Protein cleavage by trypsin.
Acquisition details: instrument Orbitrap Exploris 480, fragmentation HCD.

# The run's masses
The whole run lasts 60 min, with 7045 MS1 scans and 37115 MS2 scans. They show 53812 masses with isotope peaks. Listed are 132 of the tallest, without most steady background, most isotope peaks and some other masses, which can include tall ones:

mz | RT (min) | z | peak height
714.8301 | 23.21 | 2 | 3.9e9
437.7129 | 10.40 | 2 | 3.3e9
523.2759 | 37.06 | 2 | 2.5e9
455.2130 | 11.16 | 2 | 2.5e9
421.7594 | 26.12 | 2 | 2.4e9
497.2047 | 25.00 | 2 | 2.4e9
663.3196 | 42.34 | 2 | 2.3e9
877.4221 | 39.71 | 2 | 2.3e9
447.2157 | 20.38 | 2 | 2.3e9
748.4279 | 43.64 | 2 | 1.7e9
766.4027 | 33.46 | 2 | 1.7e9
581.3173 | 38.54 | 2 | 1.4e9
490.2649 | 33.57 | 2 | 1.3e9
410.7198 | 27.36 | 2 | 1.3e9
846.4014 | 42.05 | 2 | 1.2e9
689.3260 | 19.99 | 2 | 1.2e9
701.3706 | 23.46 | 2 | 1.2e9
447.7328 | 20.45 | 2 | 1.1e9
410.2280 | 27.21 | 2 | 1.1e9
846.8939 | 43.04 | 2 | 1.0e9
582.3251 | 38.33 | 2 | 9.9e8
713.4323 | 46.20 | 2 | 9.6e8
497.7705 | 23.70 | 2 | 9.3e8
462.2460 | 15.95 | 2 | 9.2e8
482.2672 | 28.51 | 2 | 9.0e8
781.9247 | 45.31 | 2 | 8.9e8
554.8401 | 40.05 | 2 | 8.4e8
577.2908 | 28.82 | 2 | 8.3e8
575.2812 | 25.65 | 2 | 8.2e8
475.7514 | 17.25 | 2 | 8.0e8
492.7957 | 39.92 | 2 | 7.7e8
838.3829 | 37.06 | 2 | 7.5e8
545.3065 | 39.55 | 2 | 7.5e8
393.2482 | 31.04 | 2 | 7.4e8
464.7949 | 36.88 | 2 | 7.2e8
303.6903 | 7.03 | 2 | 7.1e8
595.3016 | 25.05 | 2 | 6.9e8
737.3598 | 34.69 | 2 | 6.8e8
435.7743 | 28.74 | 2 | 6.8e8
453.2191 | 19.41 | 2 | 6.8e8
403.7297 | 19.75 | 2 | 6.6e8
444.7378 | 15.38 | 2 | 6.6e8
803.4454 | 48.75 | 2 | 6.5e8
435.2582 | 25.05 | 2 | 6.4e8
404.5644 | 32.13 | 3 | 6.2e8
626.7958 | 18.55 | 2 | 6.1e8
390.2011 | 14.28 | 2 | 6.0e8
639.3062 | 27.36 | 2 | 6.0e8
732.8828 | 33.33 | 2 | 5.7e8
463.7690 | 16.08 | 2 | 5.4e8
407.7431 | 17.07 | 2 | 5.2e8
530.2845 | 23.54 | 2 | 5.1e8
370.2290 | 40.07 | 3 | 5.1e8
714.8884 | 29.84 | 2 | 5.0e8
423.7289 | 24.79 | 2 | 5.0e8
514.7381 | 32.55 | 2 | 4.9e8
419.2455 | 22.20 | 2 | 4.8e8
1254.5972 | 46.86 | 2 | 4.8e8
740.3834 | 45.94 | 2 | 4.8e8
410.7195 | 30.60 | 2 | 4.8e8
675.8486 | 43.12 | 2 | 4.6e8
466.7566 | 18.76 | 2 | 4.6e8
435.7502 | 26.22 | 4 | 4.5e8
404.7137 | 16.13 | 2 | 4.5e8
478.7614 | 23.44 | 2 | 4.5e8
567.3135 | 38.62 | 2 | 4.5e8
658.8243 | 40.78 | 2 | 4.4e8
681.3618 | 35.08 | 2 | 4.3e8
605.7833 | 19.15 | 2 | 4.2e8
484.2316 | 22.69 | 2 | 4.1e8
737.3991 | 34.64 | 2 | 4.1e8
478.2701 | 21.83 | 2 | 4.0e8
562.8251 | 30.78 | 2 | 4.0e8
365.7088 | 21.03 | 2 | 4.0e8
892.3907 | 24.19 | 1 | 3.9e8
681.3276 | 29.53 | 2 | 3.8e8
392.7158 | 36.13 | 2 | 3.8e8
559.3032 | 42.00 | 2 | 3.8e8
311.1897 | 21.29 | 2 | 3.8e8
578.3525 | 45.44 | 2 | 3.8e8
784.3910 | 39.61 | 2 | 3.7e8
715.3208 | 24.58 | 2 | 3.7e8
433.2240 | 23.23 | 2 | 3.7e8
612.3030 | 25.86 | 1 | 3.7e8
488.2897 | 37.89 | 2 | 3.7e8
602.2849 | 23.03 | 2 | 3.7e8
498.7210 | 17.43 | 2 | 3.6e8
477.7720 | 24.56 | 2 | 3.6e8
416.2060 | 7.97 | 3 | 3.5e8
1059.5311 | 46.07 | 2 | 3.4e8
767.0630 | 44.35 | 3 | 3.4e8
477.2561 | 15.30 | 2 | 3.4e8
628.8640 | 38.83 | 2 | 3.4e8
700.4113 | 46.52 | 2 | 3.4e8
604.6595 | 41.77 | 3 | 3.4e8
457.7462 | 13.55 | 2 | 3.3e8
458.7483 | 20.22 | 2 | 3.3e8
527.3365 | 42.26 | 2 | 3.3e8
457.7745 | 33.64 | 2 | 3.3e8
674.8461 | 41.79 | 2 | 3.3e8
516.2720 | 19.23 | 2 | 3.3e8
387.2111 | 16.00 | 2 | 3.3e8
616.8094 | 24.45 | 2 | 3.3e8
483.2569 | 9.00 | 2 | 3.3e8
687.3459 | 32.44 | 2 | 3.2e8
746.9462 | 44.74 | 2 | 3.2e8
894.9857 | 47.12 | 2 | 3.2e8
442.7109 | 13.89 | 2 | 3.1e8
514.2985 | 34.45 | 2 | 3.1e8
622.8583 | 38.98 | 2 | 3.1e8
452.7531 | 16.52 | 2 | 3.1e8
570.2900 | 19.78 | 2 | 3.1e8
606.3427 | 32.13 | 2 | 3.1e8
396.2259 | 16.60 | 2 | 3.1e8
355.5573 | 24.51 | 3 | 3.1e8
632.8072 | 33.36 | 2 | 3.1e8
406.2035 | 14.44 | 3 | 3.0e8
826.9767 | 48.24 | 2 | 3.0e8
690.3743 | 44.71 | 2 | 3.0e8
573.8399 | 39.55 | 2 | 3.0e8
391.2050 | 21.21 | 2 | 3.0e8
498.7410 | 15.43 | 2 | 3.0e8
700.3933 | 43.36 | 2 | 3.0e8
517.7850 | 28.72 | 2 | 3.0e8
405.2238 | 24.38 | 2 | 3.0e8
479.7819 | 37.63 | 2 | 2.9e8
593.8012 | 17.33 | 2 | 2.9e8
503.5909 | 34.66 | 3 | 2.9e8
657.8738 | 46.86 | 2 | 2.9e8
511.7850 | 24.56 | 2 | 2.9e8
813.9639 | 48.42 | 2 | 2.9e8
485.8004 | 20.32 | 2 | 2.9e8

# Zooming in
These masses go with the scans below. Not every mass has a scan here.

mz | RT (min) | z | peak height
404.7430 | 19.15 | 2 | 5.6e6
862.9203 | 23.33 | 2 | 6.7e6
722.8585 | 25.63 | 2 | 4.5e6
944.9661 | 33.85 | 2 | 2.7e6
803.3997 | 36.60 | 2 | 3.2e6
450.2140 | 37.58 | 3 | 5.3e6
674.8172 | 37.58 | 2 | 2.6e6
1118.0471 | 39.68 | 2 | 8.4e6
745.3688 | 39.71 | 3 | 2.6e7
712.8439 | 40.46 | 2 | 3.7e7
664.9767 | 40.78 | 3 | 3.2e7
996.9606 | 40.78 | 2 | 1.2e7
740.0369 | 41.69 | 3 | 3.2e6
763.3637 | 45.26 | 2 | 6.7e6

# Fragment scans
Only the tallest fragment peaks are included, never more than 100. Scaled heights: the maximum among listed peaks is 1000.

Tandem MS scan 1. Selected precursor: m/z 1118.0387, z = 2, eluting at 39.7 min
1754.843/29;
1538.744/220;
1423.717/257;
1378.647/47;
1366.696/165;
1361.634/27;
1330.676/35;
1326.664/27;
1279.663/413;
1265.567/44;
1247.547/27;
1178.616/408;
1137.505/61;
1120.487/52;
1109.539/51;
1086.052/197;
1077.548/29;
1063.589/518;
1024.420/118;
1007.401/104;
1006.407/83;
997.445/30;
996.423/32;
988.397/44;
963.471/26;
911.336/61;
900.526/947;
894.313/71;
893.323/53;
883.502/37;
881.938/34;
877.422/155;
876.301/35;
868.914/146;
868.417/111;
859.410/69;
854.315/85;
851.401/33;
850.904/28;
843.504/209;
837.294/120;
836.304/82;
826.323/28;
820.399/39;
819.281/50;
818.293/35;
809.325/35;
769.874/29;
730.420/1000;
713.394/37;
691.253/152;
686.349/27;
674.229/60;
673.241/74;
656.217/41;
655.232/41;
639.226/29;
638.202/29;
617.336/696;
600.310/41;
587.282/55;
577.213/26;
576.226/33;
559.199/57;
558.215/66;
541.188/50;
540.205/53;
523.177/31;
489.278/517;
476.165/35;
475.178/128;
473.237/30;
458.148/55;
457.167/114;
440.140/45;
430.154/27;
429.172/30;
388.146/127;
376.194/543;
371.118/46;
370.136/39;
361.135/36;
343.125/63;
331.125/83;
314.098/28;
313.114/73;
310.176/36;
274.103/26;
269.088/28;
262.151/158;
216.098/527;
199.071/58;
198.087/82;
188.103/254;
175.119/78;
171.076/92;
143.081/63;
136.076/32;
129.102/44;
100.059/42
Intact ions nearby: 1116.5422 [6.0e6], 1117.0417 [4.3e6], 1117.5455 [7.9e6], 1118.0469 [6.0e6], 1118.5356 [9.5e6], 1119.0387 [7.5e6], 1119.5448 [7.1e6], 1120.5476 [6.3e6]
Matched peaks: nothing assigned
Possible peptides: no peptide assigned

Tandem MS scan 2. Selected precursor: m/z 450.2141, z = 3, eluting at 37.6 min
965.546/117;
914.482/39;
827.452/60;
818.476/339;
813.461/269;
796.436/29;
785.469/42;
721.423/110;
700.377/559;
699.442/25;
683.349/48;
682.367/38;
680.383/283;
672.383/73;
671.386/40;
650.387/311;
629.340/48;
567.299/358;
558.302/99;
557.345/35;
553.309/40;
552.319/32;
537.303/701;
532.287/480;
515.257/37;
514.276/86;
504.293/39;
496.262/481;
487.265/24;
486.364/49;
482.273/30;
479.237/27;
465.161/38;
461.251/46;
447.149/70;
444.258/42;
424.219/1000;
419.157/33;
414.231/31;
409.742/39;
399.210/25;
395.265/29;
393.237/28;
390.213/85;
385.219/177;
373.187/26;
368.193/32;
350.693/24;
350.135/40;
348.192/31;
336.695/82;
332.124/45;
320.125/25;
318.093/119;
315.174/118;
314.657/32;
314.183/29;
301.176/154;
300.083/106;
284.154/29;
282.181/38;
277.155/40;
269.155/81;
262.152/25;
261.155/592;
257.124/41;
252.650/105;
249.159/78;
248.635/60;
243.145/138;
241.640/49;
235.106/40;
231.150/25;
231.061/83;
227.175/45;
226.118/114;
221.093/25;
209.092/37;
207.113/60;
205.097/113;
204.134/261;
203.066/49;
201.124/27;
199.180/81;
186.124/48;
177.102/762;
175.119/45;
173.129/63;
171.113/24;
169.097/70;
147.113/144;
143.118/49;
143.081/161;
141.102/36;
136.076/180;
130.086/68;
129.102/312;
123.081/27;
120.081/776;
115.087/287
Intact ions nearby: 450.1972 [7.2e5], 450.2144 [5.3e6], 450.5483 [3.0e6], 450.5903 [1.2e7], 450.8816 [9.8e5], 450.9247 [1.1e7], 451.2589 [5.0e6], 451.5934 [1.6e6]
Matched peaks: y1 +R (175.119), y2 +S (262.152), y3 +H (399.210), y4 +P (496.262), y4 2+ (248.635), y5 +A (567.299), y5 2+ (284.154), y6 +L (680.383), y7 +F (827.452), y7 2+ (414.231), y8 +S (914.482), y9 2+ +D (515.257), b2 +GF (205.097), b3 +D (320.125), y4-NH3 (479.237), a2 (177.102), int LAP (282.181), int DDS-H2O (300.083), int DDS (318.093), int DSF-H2O (332.124), int SFL (348.192), int DSF (350.135), int FDDS (465.161), Imm-F (120.081)
Possible peptides:
- GFDDSFLAPHSR [secure]
Likely co-fragmented peptide: AANKFPAIIYGGK (3+), giving b2 (143.081), y1 (147.113), y2 (204.134), b3 (257.124), y3 (261.155), b4 (385.219), y4 (424.219), b5 (532.287), y5 (537.303), b6 (629.340), y6 (650.387), b7 (700.377), y7 (721.423), b8 (813.461), y8 (818.476), y9 (965.546)

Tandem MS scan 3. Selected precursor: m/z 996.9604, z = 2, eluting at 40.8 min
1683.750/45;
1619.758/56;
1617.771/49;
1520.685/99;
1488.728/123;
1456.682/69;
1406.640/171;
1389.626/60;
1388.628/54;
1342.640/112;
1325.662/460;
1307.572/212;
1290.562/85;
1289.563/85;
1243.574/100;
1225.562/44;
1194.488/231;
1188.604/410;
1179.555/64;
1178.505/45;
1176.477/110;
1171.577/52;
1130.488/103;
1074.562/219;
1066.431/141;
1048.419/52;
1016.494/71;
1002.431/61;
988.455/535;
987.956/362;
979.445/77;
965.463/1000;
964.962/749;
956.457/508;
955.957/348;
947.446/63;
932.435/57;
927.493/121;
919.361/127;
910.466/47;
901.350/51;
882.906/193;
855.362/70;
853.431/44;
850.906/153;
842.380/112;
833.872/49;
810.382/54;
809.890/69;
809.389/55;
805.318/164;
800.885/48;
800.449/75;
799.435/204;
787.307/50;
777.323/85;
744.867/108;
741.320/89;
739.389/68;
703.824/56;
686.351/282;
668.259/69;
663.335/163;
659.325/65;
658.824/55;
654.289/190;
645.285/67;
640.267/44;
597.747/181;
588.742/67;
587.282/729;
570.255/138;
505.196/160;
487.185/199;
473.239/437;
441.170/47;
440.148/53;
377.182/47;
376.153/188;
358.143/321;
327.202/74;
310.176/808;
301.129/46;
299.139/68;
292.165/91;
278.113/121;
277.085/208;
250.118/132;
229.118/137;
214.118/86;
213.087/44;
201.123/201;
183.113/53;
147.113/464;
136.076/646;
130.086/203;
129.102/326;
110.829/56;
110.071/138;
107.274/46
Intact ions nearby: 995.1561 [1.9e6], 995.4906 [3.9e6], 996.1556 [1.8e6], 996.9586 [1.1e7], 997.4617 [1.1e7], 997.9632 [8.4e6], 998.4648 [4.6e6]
Matched peaks: y1 +K (147.113), y2 +Y (310.176), y3 +Y (473.239), y4 +N (587.282), y5 +V (686.351), y6 +L (799.435), y7 +Q (927.493), y8 +F (1074.562), y9 +N (1188.604), y10 +H (1325.662), y10 2+ (663.335), y11 +Y (1488.728), y11 2+ (744.867), y12 +E (1617.771), y12 2+ (809.389), y13 2+ +M[Oxidation] (882.906), y14 2+ +V (932.435), b2 +EV (229.118), b3 +M[Oxidation] (376.153), b4 +E (505.196), b5 +Y (668.259), b6 +H (805.318), b7 +N (919.361), b8 +F (1066.431), b9 +Q (1194.488), b9 2+ (597.747), b10 +L (1307.572), b10 2+ (654.289), b11 +V (1406.640), b11 2+ (703.824), b12 +N (1520.685), b13 +Y (1683.750), b13 2+ (842.380), y1-H2O (129.102), y1-NH3 (130.086), y2-H2O (292.165), y4-NH3 (570.255), y7-NH3 (910.466), y9-NH3 (1171.577), y13-CH4SO 2+ (850.906), b3-H2O (358.143), b4-H2O (487.185), b6-CH4SO (741.320), b6-H2O (787.307), b7-CH4SO (855.362), b7-H2O (901.350), b8-CH4SO (1002.431), b8-H2O (1048.419), b9-CH4SO (1130.488), b9-H2O (1176.477), b9-H2O 2+ (588.742), b10-CH4SO (1243.574), b10-H2O (1289.563), b10-H2O 2+ (645.285), b11-CH4SO (1342.640), b11-H2O (1388.628), b11-NH3 (1389.626), b12-CH4SO (1456.682), b13-CH4SO (1619.758), a2 (201.123), a5 (640.267), a6 (777.323), precursor-CH4SO 2+ (964.962), precursor-H2O 2+ (987.956), precursor-NH3 2+ (988.455), int VN (214.118), int NY-CO (250.118), int M[Oxidation]E (277.085), int NY (278.113), int YH (301.129), int LVN (327.202), int VNY (377.182), int M[Oxidation]EY (440.148), Imm-H (110.071), Imm-Y (136.076), y12 2+ isotope (809.890), precursor-CH4SO 2+ isotope (965.463), b10-H2O isotope (1290.562)
Possible peptides:
- EVM[Oxidation]EYHNFQLVNYYK [secure]

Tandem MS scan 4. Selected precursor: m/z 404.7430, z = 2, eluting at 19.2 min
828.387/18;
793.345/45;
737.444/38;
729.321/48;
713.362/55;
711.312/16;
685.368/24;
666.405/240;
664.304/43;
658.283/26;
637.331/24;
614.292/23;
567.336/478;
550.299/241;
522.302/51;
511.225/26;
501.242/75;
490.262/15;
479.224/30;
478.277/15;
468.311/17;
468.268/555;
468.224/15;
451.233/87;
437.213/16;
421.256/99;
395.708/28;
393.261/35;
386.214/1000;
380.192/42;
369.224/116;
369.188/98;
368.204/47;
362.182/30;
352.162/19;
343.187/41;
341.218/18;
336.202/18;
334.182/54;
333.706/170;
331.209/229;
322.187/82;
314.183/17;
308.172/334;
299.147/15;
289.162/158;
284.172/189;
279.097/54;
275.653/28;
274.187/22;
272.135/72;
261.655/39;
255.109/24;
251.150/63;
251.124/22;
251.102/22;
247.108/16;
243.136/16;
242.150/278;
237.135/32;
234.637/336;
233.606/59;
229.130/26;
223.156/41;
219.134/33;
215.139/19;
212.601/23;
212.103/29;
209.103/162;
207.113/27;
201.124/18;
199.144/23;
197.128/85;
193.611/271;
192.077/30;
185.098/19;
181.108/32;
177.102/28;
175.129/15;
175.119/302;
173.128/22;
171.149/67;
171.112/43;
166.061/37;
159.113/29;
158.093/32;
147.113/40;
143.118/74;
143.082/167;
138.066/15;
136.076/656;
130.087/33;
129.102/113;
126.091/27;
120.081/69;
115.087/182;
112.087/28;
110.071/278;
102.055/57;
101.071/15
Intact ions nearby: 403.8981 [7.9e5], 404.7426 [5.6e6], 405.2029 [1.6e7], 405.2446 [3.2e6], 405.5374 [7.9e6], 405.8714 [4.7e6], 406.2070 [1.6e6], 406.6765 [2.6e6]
Matched peaks: y1 +R (175.119), y2 +V (274.187), y3 +G (331.209), y4 +H (468.268), y4 2+ (234.637), y5 +V (567.336), y5 2+ (284.172), y6 +V (666.405), y6 2+ (333.706), y7 +A (737.444), y7 2+ (369.224), b2 +AA (143.082), b3 +V (242.150), b4 +V (341.218), b5 +H (478.277), y1-NH3 (158.093), y3-NH3 (314.183), a2 (115.087), int AV-CO (143.118), int AV (171.112), int VV-CO (171.149), int VV (199.144), int VH (237.135), int VVH (336.202), Imm-H (110.071), Imm-R-NH3 (112.087)
Possible peptides:
- AAVVHGVR [secure]

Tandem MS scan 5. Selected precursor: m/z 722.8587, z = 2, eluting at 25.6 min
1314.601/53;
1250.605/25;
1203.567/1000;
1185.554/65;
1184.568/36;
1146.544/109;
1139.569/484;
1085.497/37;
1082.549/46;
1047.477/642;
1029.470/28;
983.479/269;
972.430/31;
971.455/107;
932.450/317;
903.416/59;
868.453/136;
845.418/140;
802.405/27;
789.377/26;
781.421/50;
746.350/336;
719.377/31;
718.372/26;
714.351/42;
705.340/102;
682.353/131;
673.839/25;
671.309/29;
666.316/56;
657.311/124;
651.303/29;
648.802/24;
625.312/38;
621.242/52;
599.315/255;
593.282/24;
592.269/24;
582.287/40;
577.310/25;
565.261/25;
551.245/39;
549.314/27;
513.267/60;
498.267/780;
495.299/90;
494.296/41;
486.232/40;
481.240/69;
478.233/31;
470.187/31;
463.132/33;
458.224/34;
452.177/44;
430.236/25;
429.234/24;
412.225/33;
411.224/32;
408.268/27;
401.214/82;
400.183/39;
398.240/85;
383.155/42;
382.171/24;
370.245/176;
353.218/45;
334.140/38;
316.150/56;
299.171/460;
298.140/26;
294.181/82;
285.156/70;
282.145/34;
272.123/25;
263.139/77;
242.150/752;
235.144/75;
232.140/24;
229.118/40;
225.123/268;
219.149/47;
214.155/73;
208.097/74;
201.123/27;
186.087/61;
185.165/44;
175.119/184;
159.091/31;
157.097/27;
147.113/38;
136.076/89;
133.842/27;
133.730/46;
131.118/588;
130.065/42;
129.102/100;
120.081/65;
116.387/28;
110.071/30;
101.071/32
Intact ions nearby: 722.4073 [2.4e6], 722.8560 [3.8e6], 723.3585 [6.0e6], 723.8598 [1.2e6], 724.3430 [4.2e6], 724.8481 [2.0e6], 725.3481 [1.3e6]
Matched peaks: y1 +R (175.119), y3 +PE (401.214), y4 +P (498.267), y5 +T (599.315), y6 +M[Oxidation] (746.350), y7 +V (845.418), y8 +S (932.450), y9 +D (1047.477), y10 +V (1146.544), y11 +G (1203.567), y12 2+ +Q (666.316), b2 +LQ (242.150), b3 +G (299.171), b4 +V (398.240), b5 +D (513.267), y4-NH3 (481.240), y6-CH4SO (682.353), y7-CH4SO (781.421), y8-CH4SO (868.453), y9-CH4SO (983.479), y9-H2O (1029.470), y10-CH4SO (1082.549), y10-NH3 2+ (565.261), y11-CH4SO (1139.569), y11-H2O (1185.554), y11-H2O 2+ (593.282), y12-NH3 (1314.601), y12-H2O 2+ (657.311), b2-NH3 (225.123), b3-NH3 (282.145), b6-H2O (582.287), a2 (214.155), a4 (370.245), precursor-NH3 2+ (714.351), int GV-CO (129.102), int GV (157.097), int QG (186.087), int GVD (272.123), int QGV (285.156), int QGVD (400.183), Imm-Q (101.071)
Possible peptides:
- LQGVDSVM[Oxidation]TPPER [secure]

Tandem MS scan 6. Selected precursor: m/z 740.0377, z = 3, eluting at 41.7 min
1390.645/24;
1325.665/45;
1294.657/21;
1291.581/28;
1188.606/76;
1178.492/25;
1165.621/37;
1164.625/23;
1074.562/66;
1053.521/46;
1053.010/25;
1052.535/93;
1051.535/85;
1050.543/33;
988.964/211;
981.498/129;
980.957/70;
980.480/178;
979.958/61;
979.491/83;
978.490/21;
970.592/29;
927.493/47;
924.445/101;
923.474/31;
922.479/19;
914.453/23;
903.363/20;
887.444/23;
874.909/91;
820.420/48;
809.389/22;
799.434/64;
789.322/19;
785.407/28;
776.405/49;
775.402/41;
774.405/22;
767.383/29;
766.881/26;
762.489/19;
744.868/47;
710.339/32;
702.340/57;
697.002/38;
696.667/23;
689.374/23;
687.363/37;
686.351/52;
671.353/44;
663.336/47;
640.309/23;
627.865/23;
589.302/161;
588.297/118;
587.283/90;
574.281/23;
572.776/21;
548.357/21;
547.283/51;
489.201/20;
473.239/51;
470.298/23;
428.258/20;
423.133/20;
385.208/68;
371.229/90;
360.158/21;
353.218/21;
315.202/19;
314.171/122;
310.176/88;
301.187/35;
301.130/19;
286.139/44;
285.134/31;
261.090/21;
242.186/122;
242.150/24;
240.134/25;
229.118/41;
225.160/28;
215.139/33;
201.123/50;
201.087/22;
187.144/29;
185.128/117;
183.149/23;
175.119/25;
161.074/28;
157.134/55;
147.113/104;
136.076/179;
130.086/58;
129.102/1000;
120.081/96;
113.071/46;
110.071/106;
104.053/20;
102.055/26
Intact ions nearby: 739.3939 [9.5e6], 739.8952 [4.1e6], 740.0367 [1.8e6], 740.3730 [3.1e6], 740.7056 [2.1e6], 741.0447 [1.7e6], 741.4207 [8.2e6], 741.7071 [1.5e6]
Compared with scan 3, the neutral mass is about 225.19 Da heavier. Recurring here: scan 3's y6, y7, y8, y9, y10, y10 2+, y11 2+ and y12 2+. Moved by the same mass, divided by the ion's charge: scan 3's b9 2+ to 710.339 (b11 2+ here), b10 2+ to 766.881 (b12 2+ here).
Matched peaks: y1 +K (147.113), y2 +Y (310.176), y3 +Y (473.239), y4 +N (587.283), y5 +V (686.351), y6 +L (799.434), y7 +Q (927.493), y8 +F (1074.562), y9 +N (1188.606), y10 +H (1325.665), y10 2+ (663.336), y11 2+ +Y (744.868), y12 2+ +E (809.389), y13 2+ +M (874.909), y14 2+ +V (924.445), y15 2+ +E (988.964), y16 2+ +K (1053.010), y16 3+ (702.340), b2 +LK (242.186), b3 +E (371.229), b4 +V (470.298), b9 2+ (572.776), b11 2+ +FQ (710.339), b12 2+ +L (766.881), y1-H2O (129.102), y1-NH3 (130.086), y15-H2O 2+ (979.958), b2-NH3 (225.160), b3-H2O (353.218), int EVM (360.158), int EVME (489.201), Imm-E (102.055), Imm-M (104.053), Imm-H (110.071), Imm-F (120.081), Imm-Y (136.076), b12 2+ isotope (767.383), y16 2+ isotope (1053.521)
Possible peptides:
- LKEVMEYHNFQLVNYYK [secure]

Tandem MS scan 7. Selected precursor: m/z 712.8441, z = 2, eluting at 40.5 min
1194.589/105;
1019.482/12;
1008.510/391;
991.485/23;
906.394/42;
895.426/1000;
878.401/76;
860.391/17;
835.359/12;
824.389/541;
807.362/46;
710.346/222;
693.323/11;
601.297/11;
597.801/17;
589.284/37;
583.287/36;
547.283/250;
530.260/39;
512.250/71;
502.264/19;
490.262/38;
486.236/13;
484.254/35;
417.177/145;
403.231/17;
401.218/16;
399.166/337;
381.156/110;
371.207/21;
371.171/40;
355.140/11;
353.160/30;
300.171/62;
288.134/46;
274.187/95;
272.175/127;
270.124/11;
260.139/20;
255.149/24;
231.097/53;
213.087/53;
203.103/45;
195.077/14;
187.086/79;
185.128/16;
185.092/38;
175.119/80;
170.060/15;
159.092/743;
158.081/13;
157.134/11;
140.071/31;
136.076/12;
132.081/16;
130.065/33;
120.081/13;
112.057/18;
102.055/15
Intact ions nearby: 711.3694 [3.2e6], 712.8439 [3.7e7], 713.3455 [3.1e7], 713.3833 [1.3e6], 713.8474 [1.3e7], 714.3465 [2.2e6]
Matched peaks: y1 +R (175.119), y2 +V (274.187), y3 +E (403.231), y4 +S (490.262), y5 +G (547.283), y6 +Y (710.346), y7 +N (824.389), y8 +A (895.426), y9 +L (1008.510), y10 +W (1194.589), y10 2+ (597.801), b2 +ET (231.097), b3 +W (417.177), b4 +L (530.260), b5 +A (601.297), b7 +NY (878.401), y6-NH3 (693.323), y7-NH3 (807.362), y9-NH3 (991.485), y10-NH3 2+ (589.284), b2-H2O (213.087), b3-H2O (399.166), b4-H2O (512.250), b5-H2O (583.287), b7-H2O (860.391), a1 (102.055), a2 (203.103), a4 (502.264), int LA-CO (157.134), int LA (185.128), int TW-CO (260.139), int TW-H2O (270.124), int WL-CO (272.175), int TW (288.134), int WL (300.171), int WLA (371.207), int TWL (401.218), Imm-Y (136.076), Imm-W (159.092)
Possible peptides:
- ETWLANYGSEVR [secure]

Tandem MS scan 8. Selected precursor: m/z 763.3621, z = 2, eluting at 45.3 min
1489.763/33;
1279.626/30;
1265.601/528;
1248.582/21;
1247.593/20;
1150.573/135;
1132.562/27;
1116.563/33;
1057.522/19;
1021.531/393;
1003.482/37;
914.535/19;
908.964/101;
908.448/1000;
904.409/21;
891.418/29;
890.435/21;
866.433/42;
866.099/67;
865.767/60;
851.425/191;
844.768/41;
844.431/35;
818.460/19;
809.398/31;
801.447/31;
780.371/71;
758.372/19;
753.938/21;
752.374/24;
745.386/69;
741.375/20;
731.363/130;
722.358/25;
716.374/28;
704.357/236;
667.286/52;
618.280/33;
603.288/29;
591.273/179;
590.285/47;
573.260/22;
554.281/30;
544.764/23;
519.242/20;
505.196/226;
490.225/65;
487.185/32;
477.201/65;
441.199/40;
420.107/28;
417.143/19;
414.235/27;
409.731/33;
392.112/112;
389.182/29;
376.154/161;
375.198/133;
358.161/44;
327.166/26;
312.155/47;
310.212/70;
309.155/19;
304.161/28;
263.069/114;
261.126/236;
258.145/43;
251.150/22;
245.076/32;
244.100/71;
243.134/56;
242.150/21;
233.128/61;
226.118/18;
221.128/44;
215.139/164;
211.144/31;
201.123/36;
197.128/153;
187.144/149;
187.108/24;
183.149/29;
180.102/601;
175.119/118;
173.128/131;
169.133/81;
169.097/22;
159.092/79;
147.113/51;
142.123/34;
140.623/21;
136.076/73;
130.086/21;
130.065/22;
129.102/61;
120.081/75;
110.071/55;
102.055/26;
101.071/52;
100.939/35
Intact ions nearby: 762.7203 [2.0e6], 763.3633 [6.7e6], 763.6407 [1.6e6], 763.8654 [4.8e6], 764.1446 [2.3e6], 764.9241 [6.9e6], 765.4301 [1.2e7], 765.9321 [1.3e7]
Matched peaks: y1 +R (175.119), y2 +E (304.161), y3 +A (375.198), y4 +D (490.225), y5 +T (591.273), y6 +L (704.357), y7 +F (851.425), y8 +G (908.448), y9 +L (1021.531), y10 +E (1150.573), y11 +D (1265.601), b2 +LM[Oxidation] (261.126), b3 +D (376.154), b4 +E (505.196), b5 +L (618.280), y5-H2O (573.260), y8-H2O (890.435), y8-NH3 (891.418), y10-H2O (1132.562), y11-H2O (1247.593), y11-NH3 (1248.582), b2-CH4SO (197.128), b3-CH4SO (312.155), b4-CH4SO (441.199), b4-H2O (487.185), b5-CH4SO (554.281), b7-CH4SO (758.372), a4 (477.201), a5 (590.285), precursor-CH4SO 2+ (731.363), int LT-CO (187.144), int LT (215.139), int EL (243.134), int DE (245.076), int M[Oxidation]D (263.069), int DEL (358.161), int M[Oxidation]DE (392.112), Imm-E (102.055), Imm-F (120.081)
Possible peptides:
- LM[Oxidation]DELGFLTDAER [secure]

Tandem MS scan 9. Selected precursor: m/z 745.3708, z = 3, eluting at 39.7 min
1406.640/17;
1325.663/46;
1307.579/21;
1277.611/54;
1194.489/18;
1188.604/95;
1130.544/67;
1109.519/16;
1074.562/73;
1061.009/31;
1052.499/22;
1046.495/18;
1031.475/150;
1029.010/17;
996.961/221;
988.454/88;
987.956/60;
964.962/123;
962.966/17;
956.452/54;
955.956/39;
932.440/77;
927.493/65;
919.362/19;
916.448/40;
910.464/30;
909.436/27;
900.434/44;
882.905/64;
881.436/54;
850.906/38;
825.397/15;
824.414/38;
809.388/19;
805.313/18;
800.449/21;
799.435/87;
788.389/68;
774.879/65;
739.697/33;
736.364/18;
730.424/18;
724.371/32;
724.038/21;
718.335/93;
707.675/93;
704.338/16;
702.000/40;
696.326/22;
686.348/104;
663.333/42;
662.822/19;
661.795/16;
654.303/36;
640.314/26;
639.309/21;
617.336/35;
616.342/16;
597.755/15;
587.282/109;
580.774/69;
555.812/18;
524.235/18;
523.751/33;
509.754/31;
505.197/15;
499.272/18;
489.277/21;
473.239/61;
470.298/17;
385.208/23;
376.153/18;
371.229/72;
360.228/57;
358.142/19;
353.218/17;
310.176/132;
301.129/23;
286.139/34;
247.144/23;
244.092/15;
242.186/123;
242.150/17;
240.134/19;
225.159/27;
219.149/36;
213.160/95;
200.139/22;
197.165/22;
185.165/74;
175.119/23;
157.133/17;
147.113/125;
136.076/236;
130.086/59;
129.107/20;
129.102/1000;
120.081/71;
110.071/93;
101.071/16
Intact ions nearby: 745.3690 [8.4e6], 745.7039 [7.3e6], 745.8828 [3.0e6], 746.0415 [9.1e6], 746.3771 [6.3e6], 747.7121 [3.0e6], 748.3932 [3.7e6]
Relative to scan 6, this peptide measures about 16.00 Da heavier. Shared peaks include that scan's y5, y6, y7, y8, y9, y10, y10 2+ and y12 2+. Moved by the same mass, divided by the ion's charge: that scan's b9 2+ to 580.774, b11 2+ to 718.335, b12 2+ to 774.879, y13 2+ to 882.905, y14 2+ to 932.440.
Matched peaks: y1 +K (147.113), y2 +Y (310.176), y3 +Y (473.239), y4 +N (587.282), y5 +V (686.348), y6 +L (799.435), y7 +Q (927.493), y8 +F (1074.562), y9 +N (1188.604), y10 +H (1325.663), y10 2+ (663.333), y12 2+ +EY (809.388), y13 2+ +M[Oxidation] (882.905), y14 2+ +V (932.440), y15 2+ +E (996.961), y16 2+ +K (1061.009), y16 3+ (707.675), b2 +LK (242.186), b3 +E (371.229), b4 +V (470.298), b5 +M[Oxidation] (617.336), b7 +EY (909.436), b8 +H (1046.495), b8 2+ (523.751), b9 2+ +N (580.774), b10 2+ +F (654.303), b11 2+ +Q (718.335), b12 2+ +L (774.879), b13 2+ +V (824.414), b14 2+ +N (881.436), b15 2+ +Y (962.966), y1-H2O (129.102), y1-NH3 (130.086), y7-NH3 (910.464), y13-CH4SO 2+ (850.906), y15-CH4SO 2+ (964.962), y15-H2O 2+ (987.956), y15-NH3 2+ (988.454), y16-CH4SO 2+ (1029.010), y16-NH3 2+ (1052.499), b2-NH3 (225.159), b3-H2O (353.218), precursor-CH4SO 3+ (724.038), precursor-NH3 3+ (739.697), int LV-CO (185.165), int LV (213.160), int QL (242.150), int YH (301.129), int EVM[Oxidation]-H2O (358.142), int EVM[Oxidation] (376.153), int EVM[Oxidation]E (505.197), Imm-Q (101.071), Imm-H (110.071), Imm-F (120.081), Imm-Y (136.076), precursor-CH4SO 3+ isotope (724.371)
Possible peptides:
- LKEVM[Oxidation]EYHNFQLVNYYK [secure]

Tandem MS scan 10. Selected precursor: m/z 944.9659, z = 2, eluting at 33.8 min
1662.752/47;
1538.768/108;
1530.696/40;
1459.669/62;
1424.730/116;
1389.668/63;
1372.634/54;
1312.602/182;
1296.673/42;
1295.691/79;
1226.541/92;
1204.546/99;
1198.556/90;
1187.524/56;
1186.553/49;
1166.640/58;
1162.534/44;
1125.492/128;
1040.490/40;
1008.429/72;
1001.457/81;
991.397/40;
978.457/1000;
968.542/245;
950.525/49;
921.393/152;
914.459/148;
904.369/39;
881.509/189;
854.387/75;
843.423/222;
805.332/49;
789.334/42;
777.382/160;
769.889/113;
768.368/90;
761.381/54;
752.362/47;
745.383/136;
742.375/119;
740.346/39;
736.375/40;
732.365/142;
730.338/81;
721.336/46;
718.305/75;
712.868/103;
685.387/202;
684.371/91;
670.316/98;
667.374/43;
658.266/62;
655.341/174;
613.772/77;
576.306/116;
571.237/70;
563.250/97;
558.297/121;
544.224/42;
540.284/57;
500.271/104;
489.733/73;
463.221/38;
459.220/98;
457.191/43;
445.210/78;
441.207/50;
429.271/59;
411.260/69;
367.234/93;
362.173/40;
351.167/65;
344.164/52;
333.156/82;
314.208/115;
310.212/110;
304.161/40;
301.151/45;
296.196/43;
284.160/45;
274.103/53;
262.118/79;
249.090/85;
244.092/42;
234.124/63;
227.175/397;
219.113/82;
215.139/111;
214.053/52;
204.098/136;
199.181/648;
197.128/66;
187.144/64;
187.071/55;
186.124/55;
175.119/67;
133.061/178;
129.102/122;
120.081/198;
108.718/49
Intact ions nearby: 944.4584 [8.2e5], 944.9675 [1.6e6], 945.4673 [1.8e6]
Matched peaks: y1 +N (133.061), y2 +A (204.098), y3 +F (351.167), y8 (921.393), y9 +S (1008.429), y11 +PV (1204.546), y13 +GK (1389.668), y16 +SAD (1662.752), b2 +LI (227.175), b3 +S (314.208), b5 +AD (500.271), b7 +GK (685.387), b9 +PV (881.509), b10 +S (968.542), b12 +PT (1166.640), b13 +E (1295.691), b14 +E (1424.730), b14 2+ (712.868), b15 +N (1538.768), b15 2+ (769.889), b16 2+ +F (843.423), y2-NH3 (187.071), y3-H2O (333.156), y8-NH3 (904.369), y9-NH3 (991.397), y11-NH3 (1187.524), y13-NH3 (1372.634), b3-H2O (296.196), b4-H2O (367.234), b7-H2O (667.374), b10-H2O (950.525), b15-NH3 2+ (761.381), a2 (199.181), int GK (186.124), int PV (197.128), int FA (219.113), int NF-CO (234.124), int EN (244.092), int NF (262.118), int SAD (274.103), int PVS (284.160), int DGK (301.151), int PTEE (457.191), int PTEEN (571.237), int PTEENF (718.305), Imm-F (120.081)
Possible peptides:
- LISADGKPVSPTEENFAN [secure]

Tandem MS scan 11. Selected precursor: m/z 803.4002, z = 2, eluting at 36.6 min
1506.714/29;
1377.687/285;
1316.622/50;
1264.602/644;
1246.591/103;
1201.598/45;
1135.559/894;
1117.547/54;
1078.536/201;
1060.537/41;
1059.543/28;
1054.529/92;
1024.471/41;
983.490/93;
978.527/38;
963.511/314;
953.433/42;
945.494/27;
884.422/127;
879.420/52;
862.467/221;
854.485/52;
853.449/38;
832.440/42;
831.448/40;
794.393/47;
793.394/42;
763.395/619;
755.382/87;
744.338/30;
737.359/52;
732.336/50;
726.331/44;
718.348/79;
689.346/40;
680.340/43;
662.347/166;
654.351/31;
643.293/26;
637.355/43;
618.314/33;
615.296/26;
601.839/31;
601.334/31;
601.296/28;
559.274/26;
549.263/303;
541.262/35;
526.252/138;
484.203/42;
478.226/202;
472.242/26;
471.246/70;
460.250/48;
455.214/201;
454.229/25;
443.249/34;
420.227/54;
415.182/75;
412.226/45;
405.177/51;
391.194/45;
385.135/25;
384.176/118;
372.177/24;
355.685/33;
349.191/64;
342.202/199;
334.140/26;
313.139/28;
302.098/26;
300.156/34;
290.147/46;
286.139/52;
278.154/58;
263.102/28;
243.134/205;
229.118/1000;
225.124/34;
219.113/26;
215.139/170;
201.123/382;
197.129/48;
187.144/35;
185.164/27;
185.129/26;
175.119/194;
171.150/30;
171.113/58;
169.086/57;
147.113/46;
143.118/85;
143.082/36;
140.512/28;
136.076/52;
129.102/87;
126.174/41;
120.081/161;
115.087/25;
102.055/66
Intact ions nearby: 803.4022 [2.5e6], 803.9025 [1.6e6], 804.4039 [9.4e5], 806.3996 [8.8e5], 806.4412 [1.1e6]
Matched peaks: y1 +R (175.119), y2 +D (290.147), y3 +T (391.194), y4 +S (478.226), y5 +A (549.263), y6 +L (662.347), y7 +T (763.395), y8 +V (862.467), y9 +T (963.511), y10 +D (1078.536), y11 +G (1135.559), y12 +E (1264.602), y13 +I (1377.687), y13 2+ (689.346), b2 +VE (229.118), b3 +I (342.202), b4 +E (471.246), b6 +GD (643.293), b7 +T (744.338), y9-H2O (945.494), y10-H2O (1060.537), y11-H2O (1117.547), y11-H2O 2+ (559.274), y12-H2O (1246.591), y13-H2O 2+ (680.340), b7-H2O (726.331), a2 (201.123), a4 (443.249), a6 (615.296), precursor-H2O 2+ (794.393), int LA (185.129), int TL-CO (187.144), int TL-H2O (197.129), int TL (215.139), int EI-H2O (225.124), int EI (243.134), int IEG (300.156), int EGD (302.098), int EIE (372.177), int IEGD (415.182), Imm-E (102.055)
Possible peptides:
- VEIEGDTVTLASTDR [secure]

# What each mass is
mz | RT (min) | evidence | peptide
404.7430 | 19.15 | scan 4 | AAVVHGVR
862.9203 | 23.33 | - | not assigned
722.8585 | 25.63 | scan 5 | LQGVDSVM[Oxidation]TPPER
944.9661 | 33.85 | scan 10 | LISADGKPVSPTEENFAN
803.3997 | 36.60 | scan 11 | VEIEGDTVTLASTDR
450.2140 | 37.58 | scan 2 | GFDDSFLAPHSR
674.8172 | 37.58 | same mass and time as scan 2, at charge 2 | GFDDSFLAPHSR
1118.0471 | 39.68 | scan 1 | not assigned
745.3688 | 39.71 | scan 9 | LKEVM[Oxidation]EYHNFQLVNYYK
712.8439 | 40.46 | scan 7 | ETWLANYGSEVR
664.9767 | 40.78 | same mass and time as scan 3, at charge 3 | EVM[Oxidation]EYHNFQLVNYYK
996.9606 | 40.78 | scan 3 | EVM[Oxidation]EYHNFQLVNYYK
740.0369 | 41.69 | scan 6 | LKEVMEYHNFQLVNYYK
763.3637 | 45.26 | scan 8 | LM[Oxidation]DELGFLTDAER